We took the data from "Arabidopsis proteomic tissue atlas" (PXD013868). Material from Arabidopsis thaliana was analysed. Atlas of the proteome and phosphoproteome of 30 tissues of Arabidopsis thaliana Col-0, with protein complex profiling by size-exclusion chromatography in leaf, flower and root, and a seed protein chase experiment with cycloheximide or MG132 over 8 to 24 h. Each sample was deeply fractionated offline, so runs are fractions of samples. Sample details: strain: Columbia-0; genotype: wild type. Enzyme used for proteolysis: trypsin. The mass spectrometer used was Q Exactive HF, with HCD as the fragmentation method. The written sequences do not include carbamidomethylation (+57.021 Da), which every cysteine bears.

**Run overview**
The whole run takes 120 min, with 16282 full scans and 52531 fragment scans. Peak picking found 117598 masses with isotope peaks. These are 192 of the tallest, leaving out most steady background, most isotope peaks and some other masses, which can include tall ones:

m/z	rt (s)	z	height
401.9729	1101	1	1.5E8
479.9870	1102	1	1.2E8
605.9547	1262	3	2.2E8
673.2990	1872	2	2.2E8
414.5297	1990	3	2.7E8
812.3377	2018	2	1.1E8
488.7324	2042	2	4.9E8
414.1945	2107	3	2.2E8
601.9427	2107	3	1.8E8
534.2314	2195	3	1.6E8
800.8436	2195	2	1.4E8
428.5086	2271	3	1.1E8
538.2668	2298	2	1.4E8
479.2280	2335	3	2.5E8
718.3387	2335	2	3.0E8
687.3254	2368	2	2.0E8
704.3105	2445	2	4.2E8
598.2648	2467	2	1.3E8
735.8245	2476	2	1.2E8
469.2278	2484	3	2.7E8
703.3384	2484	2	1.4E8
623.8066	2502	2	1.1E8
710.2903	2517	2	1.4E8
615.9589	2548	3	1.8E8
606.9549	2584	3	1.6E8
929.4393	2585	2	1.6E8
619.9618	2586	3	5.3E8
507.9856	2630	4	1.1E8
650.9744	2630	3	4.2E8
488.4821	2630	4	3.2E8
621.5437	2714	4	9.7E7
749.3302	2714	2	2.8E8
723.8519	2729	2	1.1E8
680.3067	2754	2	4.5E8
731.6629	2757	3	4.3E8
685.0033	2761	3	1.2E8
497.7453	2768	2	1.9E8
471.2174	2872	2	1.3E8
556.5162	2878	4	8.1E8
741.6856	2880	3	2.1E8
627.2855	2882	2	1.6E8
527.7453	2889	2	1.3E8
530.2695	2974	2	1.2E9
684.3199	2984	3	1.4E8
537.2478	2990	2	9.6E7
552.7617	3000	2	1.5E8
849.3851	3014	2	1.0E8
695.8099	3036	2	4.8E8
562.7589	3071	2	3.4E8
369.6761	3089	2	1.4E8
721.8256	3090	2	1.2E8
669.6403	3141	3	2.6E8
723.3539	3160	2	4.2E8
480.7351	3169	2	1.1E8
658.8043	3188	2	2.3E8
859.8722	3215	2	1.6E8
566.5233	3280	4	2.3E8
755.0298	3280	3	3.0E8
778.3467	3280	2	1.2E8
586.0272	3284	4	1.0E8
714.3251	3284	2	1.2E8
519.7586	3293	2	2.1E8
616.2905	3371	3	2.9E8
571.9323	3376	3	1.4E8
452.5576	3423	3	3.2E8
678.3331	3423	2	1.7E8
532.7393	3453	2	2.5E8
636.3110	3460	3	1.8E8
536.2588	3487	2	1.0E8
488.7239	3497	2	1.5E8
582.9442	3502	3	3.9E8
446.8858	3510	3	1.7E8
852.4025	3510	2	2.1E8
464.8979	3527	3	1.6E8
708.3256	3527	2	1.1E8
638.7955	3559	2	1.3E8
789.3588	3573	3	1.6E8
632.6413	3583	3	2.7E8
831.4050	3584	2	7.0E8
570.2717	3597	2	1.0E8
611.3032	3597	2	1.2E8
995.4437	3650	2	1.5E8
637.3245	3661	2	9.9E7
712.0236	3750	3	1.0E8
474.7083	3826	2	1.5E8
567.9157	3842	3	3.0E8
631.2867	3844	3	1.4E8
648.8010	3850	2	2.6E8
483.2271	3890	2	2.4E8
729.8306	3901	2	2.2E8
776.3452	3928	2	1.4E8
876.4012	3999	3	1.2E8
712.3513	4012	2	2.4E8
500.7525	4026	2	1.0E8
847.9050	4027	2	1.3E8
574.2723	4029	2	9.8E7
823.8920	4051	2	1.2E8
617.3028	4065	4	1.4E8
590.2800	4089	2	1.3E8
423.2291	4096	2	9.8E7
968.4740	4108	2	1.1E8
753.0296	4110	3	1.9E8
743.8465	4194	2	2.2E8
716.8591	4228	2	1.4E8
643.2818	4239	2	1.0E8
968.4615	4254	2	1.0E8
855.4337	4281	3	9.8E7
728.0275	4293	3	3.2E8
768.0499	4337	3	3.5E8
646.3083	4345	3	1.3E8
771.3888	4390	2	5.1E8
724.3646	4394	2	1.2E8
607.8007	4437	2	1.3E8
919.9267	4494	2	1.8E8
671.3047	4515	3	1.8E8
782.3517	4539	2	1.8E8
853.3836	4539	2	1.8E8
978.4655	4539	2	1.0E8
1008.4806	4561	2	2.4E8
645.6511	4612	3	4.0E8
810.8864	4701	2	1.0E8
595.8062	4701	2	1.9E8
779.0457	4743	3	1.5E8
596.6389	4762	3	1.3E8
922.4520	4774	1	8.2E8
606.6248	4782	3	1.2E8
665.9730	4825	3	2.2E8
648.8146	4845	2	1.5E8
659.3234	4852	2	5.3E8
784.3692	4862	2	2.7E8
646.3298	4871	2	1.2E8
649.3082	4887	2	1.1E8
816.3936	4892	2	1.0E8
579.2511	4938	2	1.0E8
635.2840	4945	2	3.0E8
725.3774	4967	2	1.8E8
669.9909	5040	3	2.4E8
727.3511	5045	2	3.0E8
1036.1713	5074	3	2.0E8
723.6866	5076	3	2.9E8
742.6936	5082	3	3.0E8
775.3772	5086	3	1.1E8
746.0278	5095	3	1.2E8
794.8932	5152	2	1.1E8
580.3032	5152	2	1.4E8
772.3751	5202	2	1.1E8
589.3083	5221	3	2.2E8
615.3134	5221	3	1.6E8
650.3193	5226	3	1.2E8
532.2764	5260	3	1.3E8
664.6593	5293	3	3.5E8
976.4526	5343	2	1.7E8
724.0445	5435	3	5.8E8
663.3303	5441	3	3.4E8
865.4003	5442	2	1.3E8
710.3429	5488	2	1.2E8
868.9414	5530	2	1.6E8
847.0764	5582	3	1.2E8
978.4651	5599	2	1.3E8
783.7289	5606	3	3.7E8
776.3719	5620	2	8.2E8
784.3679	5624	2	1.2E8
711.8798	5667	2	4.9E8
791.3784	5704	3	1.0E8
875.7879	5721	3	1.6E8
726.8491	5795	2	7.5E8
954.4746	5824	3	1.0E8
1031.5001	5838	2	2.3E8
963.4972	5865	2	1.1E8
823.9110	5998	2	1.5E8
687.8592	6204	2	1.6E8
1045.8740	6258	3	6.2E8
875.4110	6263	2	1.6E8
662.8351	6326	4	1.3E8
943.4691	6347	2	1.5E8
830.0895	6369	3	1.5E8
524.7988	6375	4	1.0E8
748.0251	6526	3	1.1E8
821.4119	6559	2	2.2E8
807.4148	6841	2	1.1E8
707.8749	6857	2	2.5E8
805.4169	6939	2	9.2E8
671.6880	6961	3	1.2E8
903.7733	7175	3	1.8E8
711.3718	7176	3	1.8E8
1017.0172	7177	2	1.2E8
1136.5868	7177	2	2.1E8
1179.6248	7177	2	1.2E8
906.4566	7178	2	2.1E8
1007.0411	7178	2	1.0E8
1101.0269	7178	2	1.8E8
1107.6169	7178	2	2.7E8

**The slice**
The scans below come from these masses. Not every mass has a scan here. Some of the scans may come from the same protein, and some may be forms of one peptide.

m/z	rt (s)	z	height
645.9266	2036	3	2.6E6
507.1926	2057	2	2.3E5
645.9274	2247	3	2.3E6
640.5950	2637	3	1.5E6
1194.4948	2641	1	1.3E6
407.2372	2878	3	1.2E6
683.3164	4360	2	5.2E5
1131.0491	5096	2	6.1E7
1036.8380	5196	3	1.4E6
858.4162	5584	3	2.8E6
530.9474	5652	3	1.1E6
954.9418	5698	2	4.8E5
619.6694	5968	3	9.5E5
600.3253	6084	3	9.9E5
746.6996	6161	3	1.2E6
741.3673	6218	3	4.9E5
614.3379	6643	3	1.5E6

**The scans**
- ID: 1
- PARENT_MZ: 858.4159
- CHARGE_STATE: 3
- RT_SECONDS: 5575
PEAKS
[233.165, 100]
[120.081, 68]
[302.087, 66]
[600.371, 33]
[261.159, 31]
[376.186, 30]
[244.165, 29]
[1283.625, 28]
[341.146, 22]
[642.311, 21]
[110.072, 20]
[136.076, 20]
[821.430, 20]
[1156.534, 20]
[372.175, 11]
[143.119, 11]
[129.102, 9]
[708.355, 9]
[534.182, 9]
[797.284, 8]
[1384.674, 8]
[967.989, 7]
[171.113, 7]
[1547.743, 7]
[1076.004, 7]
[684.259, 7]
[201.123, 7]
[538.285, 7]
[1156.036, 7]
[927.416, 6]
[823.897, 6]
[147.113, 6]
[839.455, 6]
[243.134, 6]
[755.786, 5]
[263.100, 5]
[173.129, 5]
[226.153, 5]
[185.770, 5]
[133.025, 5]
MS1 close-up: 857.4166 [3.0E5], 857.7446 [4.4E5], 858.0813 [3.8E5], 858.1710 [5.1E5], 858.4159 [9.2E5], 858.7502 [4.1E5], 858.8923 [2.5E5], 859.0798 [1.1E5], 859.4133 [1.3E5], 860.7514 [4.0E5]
What each peak is: 147.113: y1 +K, 600.371: y5, 1283.625: y11, 642.311: y11^2+, 1384.674: y12 +T, 1547.743: y13 +Y, 823.897: y14^2+ +V, 1156.036: y20^2+, 261.159: b2 +LF, 376.186: b3 +D, 129.102: y1-18, 233.165: a2, 173.129: internal-SI-28, 201.123: internal-SI, 263.100: internal-FD, 341.146: internal-PDQ, 684.259: internal-PDQNND, 120.081: immonium F, 136.076: immonium Y, 1156.534: y20^2+ isotope
Shortlist: {"LFDFDSSIVYTPDQNNDPLKDK with an M+2 precursor": 0.90}
Source protein: Homeobox-DDT domain protein RLT2 (RLT2, Q9FFH1)

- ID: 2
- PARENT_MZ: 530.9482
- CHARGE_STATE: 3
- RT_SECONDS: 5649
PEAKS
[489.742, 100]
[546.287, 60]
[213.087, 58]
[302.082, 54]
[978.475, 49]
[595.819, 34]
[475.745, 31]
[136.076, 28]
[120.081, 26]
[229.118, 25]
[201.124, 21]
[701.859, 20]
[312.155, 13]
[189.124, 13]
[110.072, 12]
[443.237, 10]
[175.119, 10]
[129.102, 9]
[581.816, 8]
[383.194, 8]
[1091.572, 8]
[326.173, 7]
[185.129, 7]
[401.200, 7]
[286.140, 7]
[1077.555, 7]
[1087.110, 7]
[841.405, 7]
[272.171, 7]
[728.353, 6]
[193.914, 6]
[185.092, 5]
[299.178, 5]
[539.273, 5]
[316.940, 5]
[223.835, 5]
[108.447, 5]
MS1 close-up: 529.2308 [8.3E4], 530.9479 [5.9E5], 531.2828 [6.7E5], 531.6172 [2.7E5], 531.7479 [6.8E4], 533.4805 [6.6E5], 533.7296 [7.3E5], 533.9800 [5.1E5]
What each peak is: 189.124: y2 +LG, 401.200: y4 +PD, 229.118: b2 +ID, 841.405: b8, 978.475: b9 +H, 489.742: b9^2+, 1091.572: b10 +I, 546.287: b10^2+, 595.819: b11^2+ +V, 701.859: b13^2+ +PD, 286.140: y3-18, 383.194: y4-18, 201.124: a2, 185.092: internal-PD-28, 213.087: internal-PD, 312.155: internal-VPD, 326.173: internal-PDL, 110.072: immonium H, 120.081: immonium F
Shortlist: {"IDLSAHGFHIVPDLG": 0.85}
Source protein: Xanthine dehydrogenase 1 (XDH1, Q8GUQ8)

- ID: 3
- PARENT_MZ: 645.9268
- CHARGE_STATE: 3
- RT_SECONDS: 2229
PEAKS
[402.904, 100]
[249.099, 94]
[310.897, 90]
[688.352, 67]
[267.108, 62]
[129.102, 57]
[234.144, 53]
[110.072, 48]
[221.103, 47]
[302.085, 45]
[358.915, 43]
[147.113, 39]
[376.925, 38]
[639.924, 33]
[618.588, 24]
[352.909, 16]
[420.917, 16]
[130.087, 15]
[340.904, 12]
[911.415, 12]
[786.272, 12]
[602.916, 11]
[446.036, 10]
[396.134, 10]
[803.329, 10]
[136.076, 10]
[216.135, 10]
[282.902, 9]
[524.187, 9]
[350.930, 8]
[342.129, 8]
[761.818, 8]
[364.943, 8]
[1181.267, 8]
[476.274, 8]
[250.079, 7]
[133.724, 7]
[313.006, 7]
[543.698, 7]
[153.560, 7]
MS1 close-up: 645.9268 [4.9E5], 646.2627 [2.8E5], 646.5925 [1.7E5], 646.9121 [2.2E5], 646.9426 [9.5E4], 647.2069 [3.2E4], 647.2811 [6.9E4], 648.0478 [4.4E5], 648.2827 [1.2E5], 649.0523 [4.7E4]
What each peak is: 147.113: y1 +K, 234.144: y2 +S, 476.274: y4 +EI, 688.352: y6 +PD, 761.818: y12^2+, 602.916: y14^3+ +HM(+15.99), 267.108: b2 +EH, 129.102: y1-18, 130.087: y1-17, 216.135: y2-18, 249.099: b2-18, 396.134: b3-18, 524.187: b4-18, 786.272: b12-18^2+, 639.924: precursor-18^3+, 342.129: internal-PDE, 110.072: immonium H, 136.076: immonium Y
Shortlist: {"EHM(+15.99)QYCMDHPDEISK": 0.80, "EHMQYCM(+15.99)DHPDEISK": 0.10}
These differ only in where the modification sits.
Source protein: Vesicle-associated membrane protein 721 (VAMP721, Q9ZTW3) (or a close relative)

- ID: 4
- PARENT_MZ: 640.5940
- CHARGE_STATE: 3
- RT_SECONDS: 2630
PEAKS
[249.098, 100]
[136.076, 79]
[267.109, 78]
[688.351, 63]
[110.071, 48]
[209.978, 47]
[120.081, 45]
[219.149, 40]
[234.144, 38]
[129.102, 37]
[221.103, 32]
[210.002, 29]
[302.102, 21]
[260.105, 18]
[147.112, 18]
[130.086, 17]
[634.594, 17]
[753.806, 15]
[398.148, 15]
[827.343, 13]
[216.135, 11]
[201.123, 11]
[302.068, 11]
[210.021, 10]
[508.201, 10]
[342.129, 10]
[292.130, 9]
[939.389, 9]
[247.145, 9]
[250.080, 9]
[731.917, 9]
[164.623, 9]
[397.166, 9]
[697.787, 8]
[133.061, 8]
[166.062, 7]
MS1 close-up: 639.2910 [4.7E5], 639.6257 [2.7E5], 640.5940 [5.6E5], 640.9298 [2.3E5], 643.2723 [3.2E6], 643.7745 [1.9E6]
What each peak is: 147.112: y1 +K, 234.144: y2 +S, 688.351: y6, 697.787: y11^2+, 827.343: y13^2+ +MQ, 267.109: b2 +EH, 398.148: b3 +M, 129.102: y1-18, 130.086: y1-17, 216.135: y2-18, 249.098: b2-18, 508.201: b4-18, 634.594: precursor-18^3+, 201.123: internal-IS, 260.105: internal-MQ, 292.130: internal-QY, 342.129: internal-PDE, 397.166: internal-HMQ, 110.071: immonium H, 136.076: immonium Y
Shortlist: {"EHMQYCMDHPDEISK": 0.90}
Source protein: Vesicle-associated membrane protein 721 (VAMP721, Q9ZTW3) (or a close relative)

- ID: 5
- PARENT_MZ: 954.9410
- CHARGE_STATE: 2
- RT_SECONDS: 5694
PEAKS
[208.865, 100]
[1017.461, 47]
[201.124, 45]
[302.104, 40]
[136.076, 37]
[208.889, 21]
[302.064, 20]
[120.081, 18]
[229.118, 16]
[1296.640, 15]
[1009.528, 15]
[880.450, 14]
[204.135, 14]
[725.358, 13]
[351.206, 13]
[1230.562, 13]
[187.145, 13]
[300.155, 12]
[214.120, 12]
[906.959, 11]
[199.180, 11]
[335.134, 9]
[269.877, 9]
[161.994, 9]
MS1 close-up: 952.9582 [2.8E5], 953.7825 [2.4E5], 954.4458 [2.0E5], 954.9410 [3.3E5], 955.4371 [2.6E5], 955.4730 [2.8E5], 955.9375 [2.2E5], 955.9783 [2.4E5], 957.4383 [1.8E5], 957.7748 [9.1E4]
What each peak is: 204.135: y2 +GK, 351.206: y3 +F, 725.358: y6 +QM(+15.99)V, 1017.461: y8 +YE, 1230.562: y10 +NV, 229.118: b2 +DI, 300.155: b3 +A, 201.124: a2, 120.081: immonium F, 136.076: immonium Y
Shortlist: {"DIASEYNVYEQM(+15.99)VFGK": 0.90}
Source protein: Alanine-tRNA ligase (At2g45060, Q94AZ5)

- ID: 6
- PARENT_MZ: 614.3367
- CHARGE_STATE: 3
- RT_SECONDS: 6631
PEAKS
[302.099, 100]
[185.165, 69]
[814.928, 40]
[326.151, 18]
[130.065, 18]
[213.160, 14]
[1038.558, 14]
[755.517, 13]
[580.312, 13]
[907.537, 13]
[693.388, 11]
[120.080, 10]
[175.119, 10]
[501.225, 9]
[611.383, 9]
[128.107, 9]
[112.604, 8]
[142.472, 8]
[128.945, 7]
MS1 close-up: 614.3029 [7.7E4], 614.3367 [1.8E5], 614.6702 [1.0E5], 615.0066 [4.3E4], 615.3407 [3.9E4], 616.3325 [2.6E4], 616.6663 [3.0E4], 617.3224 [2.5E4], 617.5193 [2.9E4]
What each peak is: 175.119: y1 +R, 580.312: y4 +EYL, 693.388: y5 +L, 907.537: y7 +TL, 1038.558: y8 +M, 814.928: y14^2+, 213.160: b2 +VL, 185.165: a2
Shortlist: {"VLPDGLAHMTLLEYLR": 0.90}
Source protein: Xanthine dehydrogenase 1 (XDH1, Q8GUQ8) (or a close relative)

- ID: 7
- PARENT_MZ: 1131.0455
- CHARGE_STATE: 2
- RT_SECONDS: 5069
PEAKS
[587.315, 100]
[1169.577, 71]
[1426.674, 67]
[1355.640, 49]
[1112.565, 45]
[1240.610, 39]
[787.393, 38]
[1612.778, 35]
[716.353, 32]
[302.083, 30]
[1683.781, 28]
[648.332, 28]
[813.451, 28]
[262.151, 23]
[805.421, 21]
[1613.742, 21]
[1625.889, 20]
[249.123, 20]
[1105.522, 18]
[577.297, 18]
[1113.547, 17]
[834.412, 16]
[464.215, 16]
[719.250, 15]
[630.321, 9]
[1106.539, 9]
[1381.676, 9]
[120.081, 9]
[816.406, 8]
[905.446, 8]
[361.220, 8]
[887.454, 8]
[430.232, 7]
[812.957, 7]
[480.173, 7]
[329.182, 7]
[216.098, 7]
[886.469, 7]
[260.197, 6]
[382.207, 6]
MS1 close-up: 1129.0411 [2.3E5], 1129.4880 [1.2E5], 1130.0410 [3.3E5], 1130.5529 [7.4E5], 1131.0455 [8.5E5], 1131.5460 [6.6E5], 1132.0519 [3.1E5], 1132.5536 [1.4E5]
What each peak is: 262.151: y2 +SR, 361.220: y3 +V, 587.315: y5 +PE, 716.353: y6 +E, 787.393: y7 +A, 886.469: y8 +V, 1112.565: y10 +PE, 1169.577: y11 +G, 1240.610: y12 +A, 1355.640: y13 +D, 1426.674: y14 +A, 1612.778: y15 +W, 1683.781: y16 +A, 249.123: b2 +FT, 464.215: b4 +SQ, 577.297: b5 +L, 648.332: b6 +A, 834.412: b7 +W, 905.446: b8 +A, 630.321: b6-18, 816.406: b7-18, 216.098: internal-SQ, 329.182: internal-SQL, 430.232: internal-TSQL, 120.081: immonium F
Shortlist: {"FTSQLAWADAGPEVAEPEVSR with an M+1 precursor": 0.99}
Source protein: Eukaryotic translation initiation factor 3 subunit M (AT9943_LOCUS19229, A0A7G2F7U5)

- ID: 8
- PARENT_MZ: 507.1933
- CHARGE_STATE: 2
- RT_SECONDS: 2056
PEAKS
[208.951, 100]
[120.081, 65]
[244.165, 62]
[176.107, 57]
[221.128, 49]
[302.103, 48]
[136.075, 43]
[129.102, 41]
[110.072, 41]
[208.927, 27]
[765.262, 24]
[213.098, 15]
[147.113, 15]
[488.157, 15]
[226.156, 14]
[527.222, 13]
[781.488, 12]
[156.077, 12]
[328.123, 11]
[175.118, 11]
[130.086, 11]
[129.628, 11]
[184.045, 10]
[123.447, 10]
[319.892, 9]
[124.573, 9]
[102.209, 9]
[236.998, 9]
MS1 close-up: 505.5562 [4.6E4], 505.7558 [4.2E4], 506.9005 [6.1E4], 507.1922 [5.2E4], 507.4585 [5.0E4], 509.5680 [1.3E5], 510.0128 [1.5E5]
What each peak is: 156.077: y1 +H, 213.098: y2 +G, 328.123: y3 +D, 488.157: y4 +C, 765.262: y6 +YN, 221.128: a2, 110.072: immonium H, 120.081: immonium F, 136.075: immonium Y
Shortlist: {"FTYNCDGH": 0.90}
Source protein: Vesicle-associated membrane protein 721 (VAMP721, Q9ZTW3) (or a close relative)

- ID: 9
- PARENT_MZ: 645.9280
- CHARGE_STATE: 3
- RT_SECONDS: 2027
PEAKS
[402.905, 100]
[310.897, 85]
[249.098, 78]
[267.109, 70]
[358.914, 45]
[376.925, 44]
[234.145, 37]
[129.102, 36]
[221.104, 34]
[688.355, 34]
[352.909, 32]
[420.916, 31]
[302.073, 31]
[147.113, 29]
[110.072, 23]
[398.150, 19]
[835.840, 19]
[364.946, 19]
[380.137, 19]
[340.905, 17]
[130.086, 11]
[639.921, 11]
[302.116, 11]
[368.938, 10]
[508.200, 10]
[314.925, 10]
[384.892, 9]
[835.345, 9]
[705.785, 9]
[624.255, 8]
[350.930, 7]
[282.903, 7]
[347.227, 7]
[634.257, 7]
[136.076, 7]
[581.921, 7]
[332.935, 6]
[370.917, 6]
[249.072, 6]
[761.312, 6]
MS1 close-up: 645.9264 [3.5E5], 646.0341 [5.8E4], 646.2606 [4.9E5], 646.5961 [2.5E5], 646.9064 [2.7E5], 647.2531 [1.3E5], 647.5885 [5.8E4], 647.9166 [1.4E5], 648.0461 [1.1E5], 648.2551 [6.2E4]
Compared with scan 4, the neutral mass is about 16.00 Da heavier. The peaks in common include that scan's b2, b3, y1, y2 and y6. Shifted by that mass, divided by the ion's charge: that scan's y11^2+ to 705.785, y13^2+ to 835.345.
What each peak is: 147.113: y1 +K, 234.145: y2 +S, 347.227: y3 +I, 688.355: y6 +PDE, 624.255: y10^2+, 705.785: y11^2+ +Y, 835.345: y13^2+ +MQ, 267.109: b2 +EH, 398.150: b3 +M, 129.102: y1-18, 130.086: y1-17, 249.098: b2-18, 380.137: b3-18, 508.200: b4-18, 639.921: precursor-18^3+, 110.072: immonium H, 136.076: immonium Y
Shortlist: {"EHMQYCM(+15.99)DHPDEISK": 0.99}
Source protein: Vesicle-associated membrane protein 721 (VAMP721, Q9ZTW3) (or a close relative)

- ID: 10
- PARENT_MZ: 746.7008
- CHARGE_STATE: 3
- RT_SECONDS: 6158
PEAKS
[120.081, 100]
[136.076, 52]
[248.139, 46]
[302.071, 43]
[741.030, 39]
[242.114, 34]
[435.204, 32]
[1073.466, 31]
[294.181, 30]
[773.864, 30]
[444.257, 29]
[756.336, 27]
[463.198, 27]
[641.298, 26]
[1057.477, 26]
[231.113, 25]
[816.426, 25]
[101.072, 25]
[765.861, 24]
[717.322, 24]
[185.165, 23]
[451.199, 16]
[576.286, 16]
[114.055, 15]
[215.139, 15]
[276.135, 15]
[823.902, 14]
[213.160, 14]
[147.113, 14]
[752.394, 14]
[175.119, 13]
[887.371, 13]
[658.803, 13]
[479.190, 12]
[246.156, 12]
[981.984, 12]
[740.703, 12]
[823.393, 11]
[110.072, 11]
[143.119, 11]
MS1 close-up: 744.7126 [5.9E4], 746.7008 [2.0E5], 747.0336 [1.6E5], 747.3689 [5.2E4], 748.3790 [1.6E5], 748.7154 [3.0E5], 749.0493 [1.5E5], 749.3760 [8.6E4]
What each peak is: none
Shortlist: no peptide assigned

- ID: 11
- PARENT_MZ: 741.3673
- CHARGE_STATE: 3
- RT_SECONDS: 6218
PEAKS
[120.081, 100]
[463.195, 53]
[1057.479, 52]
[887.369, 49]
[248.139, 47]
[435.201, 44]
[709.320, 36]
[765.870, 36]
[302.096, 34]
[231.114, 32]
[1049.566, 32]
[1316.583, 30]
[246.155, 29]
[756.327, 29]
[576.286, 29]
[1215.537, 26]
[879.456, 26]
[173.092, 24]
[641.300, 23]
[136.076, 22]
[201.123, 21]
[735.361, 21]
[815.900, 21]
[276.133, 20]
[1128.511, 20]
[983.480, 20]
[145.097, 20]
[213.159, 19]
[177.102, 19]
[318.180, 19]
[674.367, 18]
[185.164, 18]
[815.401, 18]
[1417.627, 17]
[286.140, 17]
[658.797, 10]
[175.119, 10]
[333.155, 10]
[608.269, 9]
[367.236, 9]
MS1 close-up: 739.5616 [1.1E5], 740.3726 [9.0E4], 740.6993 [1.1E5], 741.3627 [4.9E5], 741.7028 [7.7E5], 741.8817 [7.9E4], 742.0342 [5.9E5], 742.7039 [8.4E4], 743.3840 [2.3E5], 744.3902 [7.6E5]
What each peak is: 175.119: y1 +R, 246.155: y2 +A, 641.300: y5 +HEE, 756.327: y6 +D, 887.369: y7 +M, 1057.479: y9 +GI, 1128.511: y10 +A, 1215.537: y11 +S, 608.269: y11^2+, 1316.583: y12 +T, 658.797: y12^2+, 1417.627: y13 +T, 709.320: y13^2+, 765.870: y14^2+ +L, 815.401: y15^2+ +V, 276.133: b2 +QF, 333.155: b3 +G, 463.195: b4-17, 576.286: b5-17, 674.367: b6-18, 248.139: a2, 735.361: precursor-18^3+, 185.164: internal-IV-28, 213.159: internal-IV, 318.180: internal-GFI, 120.081: immonium F, 815.900: y15^2+ isotope
Shortlist: {"QFGFIVLTTSAGIMDHEEAR": 0.99}
Source protein: Small ribosomal subunit protein uS8x (RPS15AD, Q9LX88)

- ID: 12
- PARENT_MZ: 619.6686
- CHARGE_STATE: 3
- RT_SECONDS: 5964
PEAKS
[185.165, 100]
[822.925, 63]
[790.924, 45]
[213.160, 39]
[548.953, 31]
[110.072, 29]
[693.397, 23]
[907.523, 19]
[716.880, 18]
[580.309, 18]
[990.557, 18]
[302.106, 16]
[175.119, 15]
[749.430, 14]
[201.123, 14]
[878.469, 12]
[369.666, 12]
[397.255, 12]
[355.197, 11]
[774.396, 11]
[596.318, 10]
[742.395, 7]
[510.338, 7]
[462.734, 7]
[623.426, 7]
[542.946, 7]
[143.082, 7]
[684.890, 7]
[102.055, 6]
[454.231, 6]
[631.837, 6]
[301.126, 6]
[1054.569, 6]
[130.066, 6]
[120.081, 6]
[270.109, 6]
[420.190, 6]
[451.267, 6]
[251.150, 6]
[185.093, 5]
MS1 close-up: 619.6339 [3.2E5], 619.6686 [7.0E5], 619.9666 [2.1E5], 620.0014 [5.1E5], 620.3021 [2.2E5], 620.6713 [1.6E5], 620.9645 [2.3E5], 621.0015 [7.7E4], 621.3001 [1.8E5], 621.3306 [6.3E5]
Relative to scan 6, the neutral mass is about 16.00 Da heavier. Shared peaks include scan 6's b2, y1, y4, y5 and y7. Shifted by that mass, divided by the ion's charge: that scan's y8 to 1054.569, y14^2+ to 822.925.
What each peak is: 175.119: y1 +R, 451.267: y3 +YL, 580.309: y4 +E, 693.397: y5 +L, 907.523: y7 +TL, 1054.569: y8 +M(+15.99), 596.318: y9^2+ +H, 631.837: y10^2+ +A, 716.880: y12^2+ +GL, 774.396: y13^2+ +D, 822.925: y14^2+ +P, 548.953: y14^3+, 213.160: b2 +VL, 990.557: y8-64, 684.890: y12-64^2+, 742.395: y13-64^2+, 790.924: y14-64^2+, 185.165: a2, 270.109: internal-PDG, 454.231: internal-PDGLA, 102.055: immonium E, 110.072: immonium H
Shortlist: {"VLPDGLAHM(+15.99)TLLEYLR": 0.99}
Source protein: Xanthine dehydrogenase 1 (XDH1, Q8GUQ8) (or a close relative)

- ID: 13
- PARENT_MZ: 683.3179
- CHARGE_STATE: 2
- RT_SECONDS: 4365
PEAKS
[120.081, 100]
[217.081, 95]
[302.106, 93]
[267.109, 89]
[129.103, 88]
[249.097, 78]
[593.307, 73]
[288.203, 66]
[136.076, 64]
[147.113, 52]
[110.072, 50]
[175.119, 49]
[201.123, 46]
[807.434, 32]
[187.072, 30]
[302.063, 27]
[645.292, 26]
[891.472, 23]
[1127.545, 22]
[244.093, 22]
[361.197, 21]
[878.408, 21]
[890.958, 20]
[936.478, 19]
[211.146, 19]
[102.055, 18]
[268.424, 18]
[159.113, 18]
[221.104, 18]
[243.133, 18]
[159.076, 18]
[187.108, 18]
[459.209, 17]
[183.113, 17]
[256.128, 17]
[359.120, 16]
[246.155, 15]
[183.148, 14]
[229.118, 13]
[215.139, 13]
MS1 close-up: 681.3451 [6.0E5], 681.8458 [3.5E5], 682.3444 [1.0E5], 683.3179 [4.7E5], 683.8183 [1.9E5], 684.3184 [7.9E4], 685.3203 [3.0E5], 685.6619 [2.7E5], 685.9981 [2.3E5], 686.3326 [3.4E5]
What each peak is: 175.119: y1 +R, 246.155: y2 +A, 593.307: y5 +FAE, 807.434: y7 +TI, 936.478: y8 +E, 187.072: b2 +DA, 244.093: b3 +G, 359.120: b4 +D, 159.076: a2, 102.055: immonium E, 120.081: immonium F
Shortlist: {"DAGDAETIFAEAR": 0.99}
Source protein: Homeobox-DDT domain protein RLT2 (RLT2, Q9FFH1)

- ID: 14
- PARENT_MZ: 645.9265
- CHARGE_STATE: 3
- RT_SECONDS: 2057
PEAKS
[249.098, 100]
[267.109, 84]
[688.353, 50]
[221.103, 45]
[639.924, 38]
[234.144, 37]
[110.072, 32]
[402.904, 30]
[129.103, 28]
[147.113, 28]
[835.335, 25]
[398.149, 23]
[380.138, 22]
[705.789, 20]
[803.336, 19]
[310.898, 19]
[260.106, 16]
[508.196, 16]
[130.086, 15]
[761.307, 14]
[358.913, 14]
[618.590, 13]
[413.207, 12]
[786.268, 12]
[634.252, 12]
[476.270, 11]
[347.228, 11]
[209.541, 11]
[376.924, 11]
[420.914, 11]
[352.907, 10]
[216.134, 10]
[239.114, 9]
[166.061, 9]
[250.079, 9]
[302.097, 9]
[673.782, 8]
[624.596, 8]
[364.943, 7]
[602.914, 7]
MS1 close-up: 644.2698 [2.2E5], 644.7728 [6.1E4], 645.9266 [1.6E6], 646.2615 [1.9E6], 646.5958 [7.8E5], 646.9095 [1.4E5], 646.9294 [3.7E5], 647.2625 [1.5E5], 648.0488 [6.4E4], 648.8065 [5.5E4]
The same precursor as scan 9. The peaks in common include that scan's b2, b3, y1, y2, y3, y6, y11^2+ and y13^2+.
What each peak is: 147.113: y1 +K, 234.144: y2 +S, 347.228: y3 +I, 476.270: y4 +E, 688.353: y6 +PD, 413.207: y7^2+ +H, 705.789: y11^2+, 835.335: y13^2+ +MQ, 602.914: y14^3+ +H, 267.109: b2 +EH, 398.149: b3 +M, 129.103: y1-18, 130.086: y1-17, 216.134: y2-18, 673.782: y11-64^2+, 761.307: y12-17^2+, 803.336: y13-64^2+, 249.098: b2-18, 380.138: b3-18, 508.196: b4-18, 786.268: b12-18^2+, 239.114: a2, 624.596: precursor-64^3+, 639.924: precursor-18^3+, 260.106: internal-MQ, 110.072: immonium H
Shortlist: {"EHMQYCM(+15.99)DHPDEISK": 0.99}
Source protein: Vesicle-associated membrane protein 721 (VAMP721, Q9ZTW3) (or a close relative)

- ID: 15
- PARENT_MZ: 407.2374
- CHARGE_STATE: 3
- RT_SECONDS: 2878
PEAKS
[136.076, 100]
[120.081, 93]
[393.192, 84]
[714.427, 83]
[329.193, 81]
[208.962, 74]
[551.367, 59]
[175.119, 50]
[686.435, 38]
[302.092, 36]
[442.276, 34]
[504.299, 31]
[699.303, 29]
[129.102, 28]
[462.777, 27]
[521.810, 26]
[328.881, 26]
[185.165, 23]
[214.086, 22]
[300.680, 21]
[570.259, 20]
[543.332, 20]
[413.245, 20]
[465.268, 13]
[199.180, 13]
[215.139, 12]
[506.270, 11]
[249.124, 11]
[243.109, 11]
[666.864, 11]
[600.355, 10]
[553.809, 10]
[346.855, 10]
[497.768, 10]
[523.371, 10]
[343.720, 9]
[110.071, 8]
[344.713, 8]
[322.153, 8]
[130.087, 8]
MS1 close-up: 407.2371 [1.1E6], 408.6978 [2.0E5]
What each peak is: 175.119: y1 +R, 322.153: y2 +M(+15.99), 393.192: y3 +A, 506.270: y4 +I, 553.809: y9^2+, 551.367: b5, 714.427: b6 +Y, 329.193: y3-64, 442.276: y4-64, 521.810: y9-64^2+, 199.180: a2, 523.371: a5, 686.435: a6, 136.076: immonium Y
Shortlist: {"LIRPAYIAM(+15.99)R": 0.99}
Source protein: Aspartyl protease family protein 2 (APF2, Q9LNJ3)

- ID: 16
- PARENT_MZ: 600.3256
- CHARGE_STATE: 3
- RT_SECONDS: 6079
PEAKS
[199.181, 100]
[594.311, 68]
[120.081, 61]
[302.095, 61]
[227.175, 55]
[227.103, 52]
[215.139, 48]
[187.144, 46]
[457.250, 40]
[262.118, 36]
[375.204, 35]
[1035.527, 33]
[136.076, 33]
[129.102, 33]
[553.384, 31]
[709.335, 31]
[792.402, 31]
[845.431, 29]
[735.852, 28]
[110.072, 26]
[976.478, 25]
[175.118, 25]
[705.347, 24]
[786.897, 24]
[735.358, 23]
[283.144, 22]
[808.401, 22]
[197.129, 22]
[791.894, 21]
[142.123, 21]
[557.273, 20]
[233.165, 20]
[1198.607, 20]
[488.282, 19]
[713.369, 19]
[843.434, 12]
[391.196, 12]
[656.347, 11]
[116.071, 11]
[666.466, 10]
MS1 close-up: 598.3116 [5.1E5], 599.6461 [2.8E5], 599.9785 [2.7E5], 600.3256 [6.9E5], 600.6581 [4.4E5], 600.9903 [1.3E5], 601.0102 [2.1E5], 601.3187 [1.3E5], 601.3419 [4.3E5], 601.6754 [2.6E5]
What each peak is: 175.118: y1 +R, 457.250: y4 +PNA, 594.311: y5 +H, 709.335: y6 +D, 808.401: y7 +V, 1035.527: y9 +NL, 1198.607: y10 +Y, 656.347: y11^2+ +L, 713.369: y12^2+ +N, 786.897: y13^2+ +F, 843.434: y14^2+ +L, 227.175: b2 +IL, 488.282: b4 +FN, 199.181: a2, 262.118: internal-FN, 375.204: internal-LFN, 391.196: internal-NLY, 110.072: immonium H, 120.081: immonium F, 136.076: immonium Y
Shortlist: {"ILFNLYNLVDHPNAR": 0.99}
Source protein: Eukaryotic translation initiation factor 3 subunit M (AT9943_LOCUS19229, A0A7G2F7U5)

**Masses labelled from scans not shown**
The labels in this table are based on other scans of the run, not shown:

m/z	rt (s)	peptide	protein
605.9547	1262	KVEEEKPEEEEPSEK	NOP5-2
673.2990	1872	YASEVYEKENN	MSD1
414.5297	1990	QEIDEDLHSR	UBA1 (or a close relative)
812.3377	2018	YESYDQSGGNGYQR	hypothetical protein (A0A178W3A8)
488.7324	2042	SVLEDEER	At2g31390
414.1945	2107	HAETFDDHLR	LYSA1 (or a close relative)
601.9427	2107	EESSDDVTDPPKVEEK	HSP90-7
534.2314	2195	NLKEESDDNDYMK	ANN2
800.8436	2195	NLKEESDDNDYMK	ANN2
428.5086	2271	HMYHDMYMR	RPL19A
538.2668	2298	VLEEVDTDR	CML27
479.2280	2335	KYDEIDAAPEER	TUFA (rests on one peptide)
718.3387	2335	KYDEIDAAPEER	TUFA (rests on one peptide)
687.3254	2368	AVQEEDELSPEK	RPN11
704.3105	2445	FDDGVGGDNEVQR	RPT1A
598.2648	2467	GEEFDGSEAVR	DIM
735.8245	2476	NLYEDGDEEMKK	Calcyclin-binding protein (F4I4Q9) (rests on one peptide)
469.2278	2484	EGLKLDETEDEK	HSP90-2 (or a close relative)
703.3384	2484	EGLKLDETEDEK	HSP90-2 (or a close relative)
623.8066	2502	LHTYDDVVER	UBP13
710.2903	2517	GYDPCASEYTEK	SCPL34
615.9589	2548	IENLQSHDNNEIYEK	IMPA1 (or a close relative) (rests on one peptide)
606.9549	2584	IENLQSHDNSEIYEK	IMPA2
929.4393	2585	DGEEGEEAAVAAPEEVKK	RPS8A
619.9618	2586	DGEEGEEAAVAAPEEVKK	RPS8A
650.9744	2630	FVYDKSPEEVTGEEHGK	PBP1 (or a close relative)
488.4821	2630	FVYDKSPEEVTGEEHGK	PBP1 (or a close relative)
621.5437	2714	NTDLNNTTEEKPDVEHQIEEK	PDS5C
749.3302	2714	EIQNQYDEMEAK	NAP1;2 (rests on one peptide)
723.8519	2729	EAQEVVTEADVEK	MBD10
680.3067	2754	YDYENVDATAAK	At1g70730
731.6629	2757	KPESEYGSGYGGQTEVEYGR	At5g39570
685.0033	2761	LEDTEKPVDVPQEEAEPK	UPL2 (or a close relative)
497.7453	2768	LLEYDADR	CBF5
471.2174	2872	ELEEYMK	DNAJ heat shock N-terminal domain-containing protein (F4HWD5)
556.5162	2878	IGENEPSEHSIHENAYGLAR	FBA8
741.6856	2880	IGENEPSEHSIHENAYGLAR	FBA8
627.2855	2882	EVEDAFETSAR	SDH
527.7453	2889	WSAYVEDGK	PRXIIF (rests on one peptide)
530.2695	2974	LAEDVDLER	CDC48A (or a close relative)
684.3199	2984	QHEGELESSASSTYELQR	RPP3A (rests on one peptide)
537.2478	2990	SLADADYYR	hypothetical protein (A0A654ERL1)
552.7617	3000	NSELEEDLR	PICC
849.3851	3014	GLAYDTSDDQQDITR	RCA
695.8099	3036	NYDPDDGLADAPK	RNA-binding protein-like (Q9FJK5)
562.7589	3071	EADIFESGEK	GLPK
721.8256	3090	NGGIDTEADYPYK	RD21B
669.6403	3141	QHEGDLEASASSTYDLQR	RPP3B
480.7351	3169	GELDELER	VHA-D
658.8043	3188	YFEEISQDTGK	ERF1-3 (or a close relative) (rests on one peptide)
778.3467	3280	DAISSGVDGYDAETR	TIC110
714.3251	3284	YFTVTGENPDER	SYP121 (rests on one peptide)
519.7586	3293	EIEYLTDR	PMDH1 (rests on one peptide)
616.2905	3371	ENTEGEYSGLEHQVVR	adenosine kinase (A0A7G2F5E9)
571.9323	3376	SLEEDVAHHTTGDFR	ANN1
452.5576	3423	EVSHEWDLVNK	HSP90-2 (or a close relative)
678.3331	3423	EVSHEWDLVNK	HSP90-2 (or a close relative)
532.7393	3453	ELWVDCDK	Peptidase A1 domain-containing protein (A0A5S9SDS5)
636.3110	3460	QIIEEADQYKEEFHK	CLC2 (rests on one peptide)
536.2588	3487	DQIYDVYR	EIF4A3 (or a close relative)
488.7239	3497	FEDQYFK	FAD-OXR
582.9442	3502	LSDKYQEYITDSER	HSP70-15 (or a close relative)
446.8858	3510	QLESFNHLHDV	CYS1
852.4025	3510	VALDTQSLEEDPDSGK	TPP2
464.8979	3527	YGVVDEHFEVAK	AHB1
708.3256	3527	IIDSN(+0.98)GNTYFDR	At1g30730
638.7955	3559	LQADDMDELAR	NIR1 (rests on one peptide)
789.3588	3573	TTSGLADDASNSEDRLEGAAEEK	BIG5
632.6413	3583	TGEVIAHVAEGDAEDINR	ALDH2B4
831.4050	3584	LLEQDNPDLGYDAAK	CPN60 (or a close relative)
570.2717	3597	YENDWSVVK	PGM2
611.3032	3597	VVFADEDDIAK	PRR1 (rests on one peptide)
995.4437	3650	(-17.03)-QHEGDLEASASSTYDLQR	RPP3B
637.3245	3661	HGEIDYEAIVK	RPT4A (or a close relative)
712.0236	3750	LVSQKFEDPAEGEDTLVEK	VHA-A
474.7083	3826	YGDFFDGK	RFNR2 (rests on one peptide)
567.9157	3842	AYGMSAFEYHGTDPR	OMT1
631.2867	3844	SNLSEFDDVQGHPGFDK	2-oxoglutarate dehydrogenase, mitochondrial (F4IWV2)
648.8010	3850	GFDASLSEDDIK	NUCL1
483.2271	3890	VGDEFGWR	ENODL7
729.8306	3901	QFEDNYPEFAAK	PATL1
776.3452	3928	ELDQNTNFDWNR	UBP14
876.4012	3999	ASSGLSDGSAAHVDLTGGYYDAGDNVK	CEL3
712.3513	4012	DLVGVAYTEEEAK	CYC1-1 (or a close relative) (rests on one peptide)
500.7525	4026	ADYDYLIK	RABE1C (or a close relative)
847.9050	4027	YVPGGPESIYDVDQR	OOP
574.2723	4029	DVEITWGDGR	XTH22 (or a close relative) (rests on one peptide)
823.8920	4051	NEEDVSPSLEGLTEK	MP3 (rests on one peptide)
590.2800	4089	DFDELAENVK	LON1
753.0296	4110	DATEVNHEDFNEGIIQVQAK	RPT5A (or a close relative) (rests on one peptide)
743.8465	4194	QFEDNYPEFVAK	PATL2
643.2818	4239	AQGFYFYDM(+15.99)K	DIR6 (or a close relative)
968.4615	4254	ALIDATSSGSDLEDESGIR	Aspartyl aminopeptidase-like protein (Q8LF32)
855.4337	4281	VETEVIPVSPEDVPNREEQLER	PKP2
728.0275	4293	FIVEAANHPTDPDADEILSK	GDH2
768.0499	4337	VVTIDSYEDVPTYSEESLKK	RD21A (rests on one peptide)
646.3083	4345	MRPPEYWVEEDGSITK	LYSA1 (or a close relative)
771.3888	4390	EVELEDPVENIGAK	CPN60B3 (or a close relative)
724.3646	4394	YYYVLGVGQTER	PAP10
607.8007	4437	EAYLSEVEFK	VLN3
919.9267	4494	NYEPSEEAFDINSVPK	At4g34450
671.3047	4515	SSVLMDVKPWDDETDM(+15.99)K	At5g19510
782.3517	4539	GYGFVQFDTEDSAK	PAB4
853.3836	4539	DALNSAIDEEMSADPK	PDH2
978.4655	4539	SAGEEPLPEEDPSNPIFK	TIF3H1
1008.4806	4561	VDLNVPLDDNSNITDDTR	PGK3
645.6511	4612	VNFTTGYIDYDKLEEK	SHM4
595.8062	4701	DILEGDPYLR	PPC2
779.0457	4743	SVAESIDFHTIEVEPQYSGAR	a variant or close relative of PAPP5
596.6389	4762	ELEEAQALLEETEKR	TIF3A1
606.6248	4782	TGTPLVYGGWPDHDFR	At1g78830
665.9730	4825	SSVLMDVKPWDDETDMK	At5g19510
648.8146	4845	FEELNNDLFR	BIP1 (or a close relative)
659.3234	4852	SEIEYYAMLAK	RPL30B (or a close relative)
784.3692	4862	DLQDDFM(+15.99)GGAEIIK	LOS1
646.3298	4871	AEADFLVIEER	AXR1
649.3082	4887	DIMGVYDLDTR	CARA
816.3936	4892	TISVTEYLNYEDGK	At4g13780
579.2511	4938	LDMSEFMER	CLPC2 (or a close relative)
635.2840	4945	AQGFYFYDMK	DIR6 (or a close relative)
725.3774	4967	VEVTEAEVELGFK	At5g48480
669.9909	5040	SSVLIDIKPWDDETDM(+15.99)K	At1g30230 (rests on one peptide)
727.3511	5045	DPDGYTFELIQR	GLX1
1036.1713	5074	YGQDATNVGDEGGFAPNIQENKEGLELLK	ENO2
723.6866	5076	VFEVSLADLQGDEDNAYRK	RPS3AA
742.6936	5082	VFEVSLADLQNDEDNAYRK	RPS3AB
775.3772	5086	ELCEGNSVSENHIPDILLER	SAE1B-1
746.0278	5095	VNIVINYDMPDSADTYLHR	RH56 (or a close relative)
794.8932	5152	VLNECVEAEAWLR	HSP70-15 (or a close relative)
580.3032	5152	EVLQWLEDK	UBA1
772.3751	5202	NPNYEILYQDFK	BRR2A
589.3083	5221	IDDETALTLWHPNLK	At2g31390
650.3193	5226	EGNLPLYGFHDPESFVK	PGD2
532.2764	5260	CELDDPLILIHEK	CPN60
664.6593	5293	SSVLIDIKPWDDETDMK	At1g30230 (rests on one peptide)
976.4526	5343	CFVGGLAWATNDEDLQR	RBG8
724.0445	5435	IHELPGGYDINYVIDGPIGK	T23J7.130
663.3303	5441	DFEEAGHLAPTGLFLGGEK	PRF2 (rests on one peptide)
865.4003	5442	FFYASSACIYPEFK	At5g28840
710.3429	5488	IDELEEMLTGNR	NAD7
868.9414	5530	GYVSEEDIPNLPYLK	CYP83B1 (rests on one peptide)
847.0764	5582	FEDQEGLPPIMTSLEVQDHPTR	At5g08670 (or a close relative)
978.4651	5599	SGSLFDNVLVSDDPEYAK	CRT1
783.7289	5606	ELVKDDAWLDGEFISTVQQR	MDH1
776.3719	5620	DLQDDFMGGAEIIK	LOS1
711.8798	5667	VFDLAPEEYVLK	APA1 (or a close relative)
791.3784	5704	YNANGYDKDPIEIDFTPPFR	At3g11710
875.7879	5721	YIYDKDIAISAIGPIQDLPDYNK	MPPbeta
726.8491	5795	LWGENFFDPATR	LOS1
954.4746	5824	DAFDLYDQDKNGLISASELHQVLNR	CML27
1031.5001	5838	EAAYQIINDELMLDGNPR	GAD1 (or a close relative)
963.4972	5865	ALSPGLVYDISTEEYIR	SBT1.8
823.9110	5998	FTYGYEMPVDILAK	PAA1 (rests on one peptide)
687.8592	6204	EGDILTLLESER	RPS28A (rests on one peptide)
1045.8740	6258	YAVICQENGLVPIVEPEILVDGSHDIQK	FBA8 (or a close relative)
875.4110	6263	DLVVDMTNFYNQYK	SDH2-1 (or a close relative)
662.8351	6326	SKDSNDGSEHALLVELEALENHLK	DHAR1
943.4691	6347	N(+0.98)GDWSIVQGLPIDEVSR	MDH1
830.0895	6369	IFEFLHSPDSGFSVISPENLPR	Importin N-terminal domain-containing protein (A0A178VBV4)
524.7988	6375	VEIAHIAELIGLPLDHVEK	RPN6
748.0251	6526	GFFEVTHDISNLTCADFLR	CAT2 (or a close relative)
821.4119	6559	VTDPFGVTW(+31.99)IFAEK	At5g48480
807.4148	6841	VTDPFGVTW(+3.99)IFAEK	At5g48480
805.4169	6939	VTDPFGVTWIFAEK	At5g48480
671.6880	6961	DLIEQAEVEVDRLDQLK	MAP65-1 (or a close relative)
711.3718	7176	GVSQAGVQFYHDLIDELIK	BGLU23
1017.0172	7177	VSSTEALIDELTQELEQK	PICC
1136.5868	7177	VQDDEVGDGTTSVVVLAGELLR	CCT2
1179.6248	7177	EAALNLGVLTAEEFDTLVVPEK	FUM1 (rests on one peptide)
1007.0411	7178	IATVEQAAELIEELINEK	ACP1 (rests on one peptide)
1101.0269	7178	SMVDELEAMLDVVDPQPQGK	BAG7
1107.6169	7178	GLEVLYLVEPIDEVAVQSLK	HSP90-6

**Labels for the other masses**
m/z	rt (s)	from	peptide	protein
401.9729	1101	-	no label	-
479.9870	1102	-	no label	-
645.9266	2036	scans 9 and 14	EHMQYCM(+15.99)DHPDEISK	VAMP721 (or a close relative)
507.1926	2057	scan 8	FTYNCDGH	VAMP721 (or a close relative)
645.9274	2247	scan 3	EHM(+15.99)QYCMDHPDEISK (site uncertain)	VAMP721 (or a close relative)
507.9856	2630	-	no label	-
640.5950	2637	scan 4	EHMQYCMDHPDEISK	VAMP721 (or a close relative)
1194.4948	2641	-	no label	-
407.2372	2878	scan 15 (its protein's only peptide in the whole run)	LIRPAYIAM(+15.99)R	APF2 (rests on one peptide)
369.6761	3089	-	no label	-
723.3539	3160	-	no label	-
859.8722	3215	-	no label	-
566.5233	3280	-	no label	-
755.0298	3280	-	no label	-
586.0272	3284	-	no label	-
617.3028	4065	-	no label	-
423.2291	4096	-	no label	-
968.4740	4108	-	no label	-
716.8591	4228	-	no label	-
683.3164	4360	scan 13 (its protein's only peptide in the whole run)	DAGDAETIFAEAR	RLT2 (rests on one peptide)
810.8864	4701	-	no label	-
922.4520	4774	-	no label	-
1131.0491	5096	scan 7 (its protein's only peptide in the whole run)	FTSQLAWADAGPEVAEPEVSR with an M+1 precursor	Eukaryotic translation initiation factor 3 subunit M (A0A7G2F7U5) (rests on one peptide)
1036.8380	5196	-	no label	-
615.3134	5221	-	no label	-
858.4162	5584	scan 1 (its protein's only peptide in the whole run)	LFDFDSSIVYTPDQNNDPLKDK with an M+2 precursor	RLT2 (rests on one peptide)
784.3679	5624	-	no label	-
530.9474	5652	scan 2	IDLSAHGFHIVPDLG	XDH1
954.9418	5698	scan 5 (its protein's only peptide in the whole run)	DIASEYNVYEQM(+15.99)VFGK	Alanine-tRNA ligase (Q94AZ5) (rests on one peptide)
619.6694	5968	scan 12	VLPDGLAHM(+15.99)TLLEYLR	XDH1 (or a close relative)
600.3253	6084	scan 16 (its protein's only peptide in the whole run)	ILFNLYNLVDHPNAR	Eukaryotic translation initiation factor 3 subunit M (A0A7G2F7U5) (rests on one peptide)
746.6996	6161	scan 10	no label	-
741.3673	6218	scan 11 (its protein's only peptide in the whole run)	QFGFIVLTTSAGIMDHEEAR	RPS15AD (rests on one peptide)
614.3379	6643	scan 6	VLPDGLAHMTLLEYLR	XDH1 (or a close relative)
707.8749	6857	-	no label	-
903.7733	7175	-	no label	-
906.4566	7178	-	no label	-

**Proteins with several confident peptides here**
- Scans 1 and 13: 2 peptides of Homeobox-DDT domain protein RLT2 (RLT2, Q9FFH1). These scans cover residues 769-781 and 1397-1418 of its 1694 residues.
- Scans 2, 6 and 12: 2 peptides of Xanthine dehydrogenase 1 (XDH1, Q8GUQ8). These scans cover residues 27-42 and 1154-1168 of its 1361 residues. 1 of the peptides could also come from a close relative.
- Scans 3, 4, 8, 9 and 14: 2 peptides of Vesicle-associated membrane protein 721 (VAMP721, Q9ZTW3). These scans cover residues 46-53 and 116-130 of its 219 residues. Each could also come from a close relative.
- Scans 7 and 16: 2 peptides of Eukaryotic translation initiation factor 3 subunit M (AT9943_LOCUS19229, A0A7G2F7U5). These scans cover residues 19-39 and 131-145 of its 919 residues.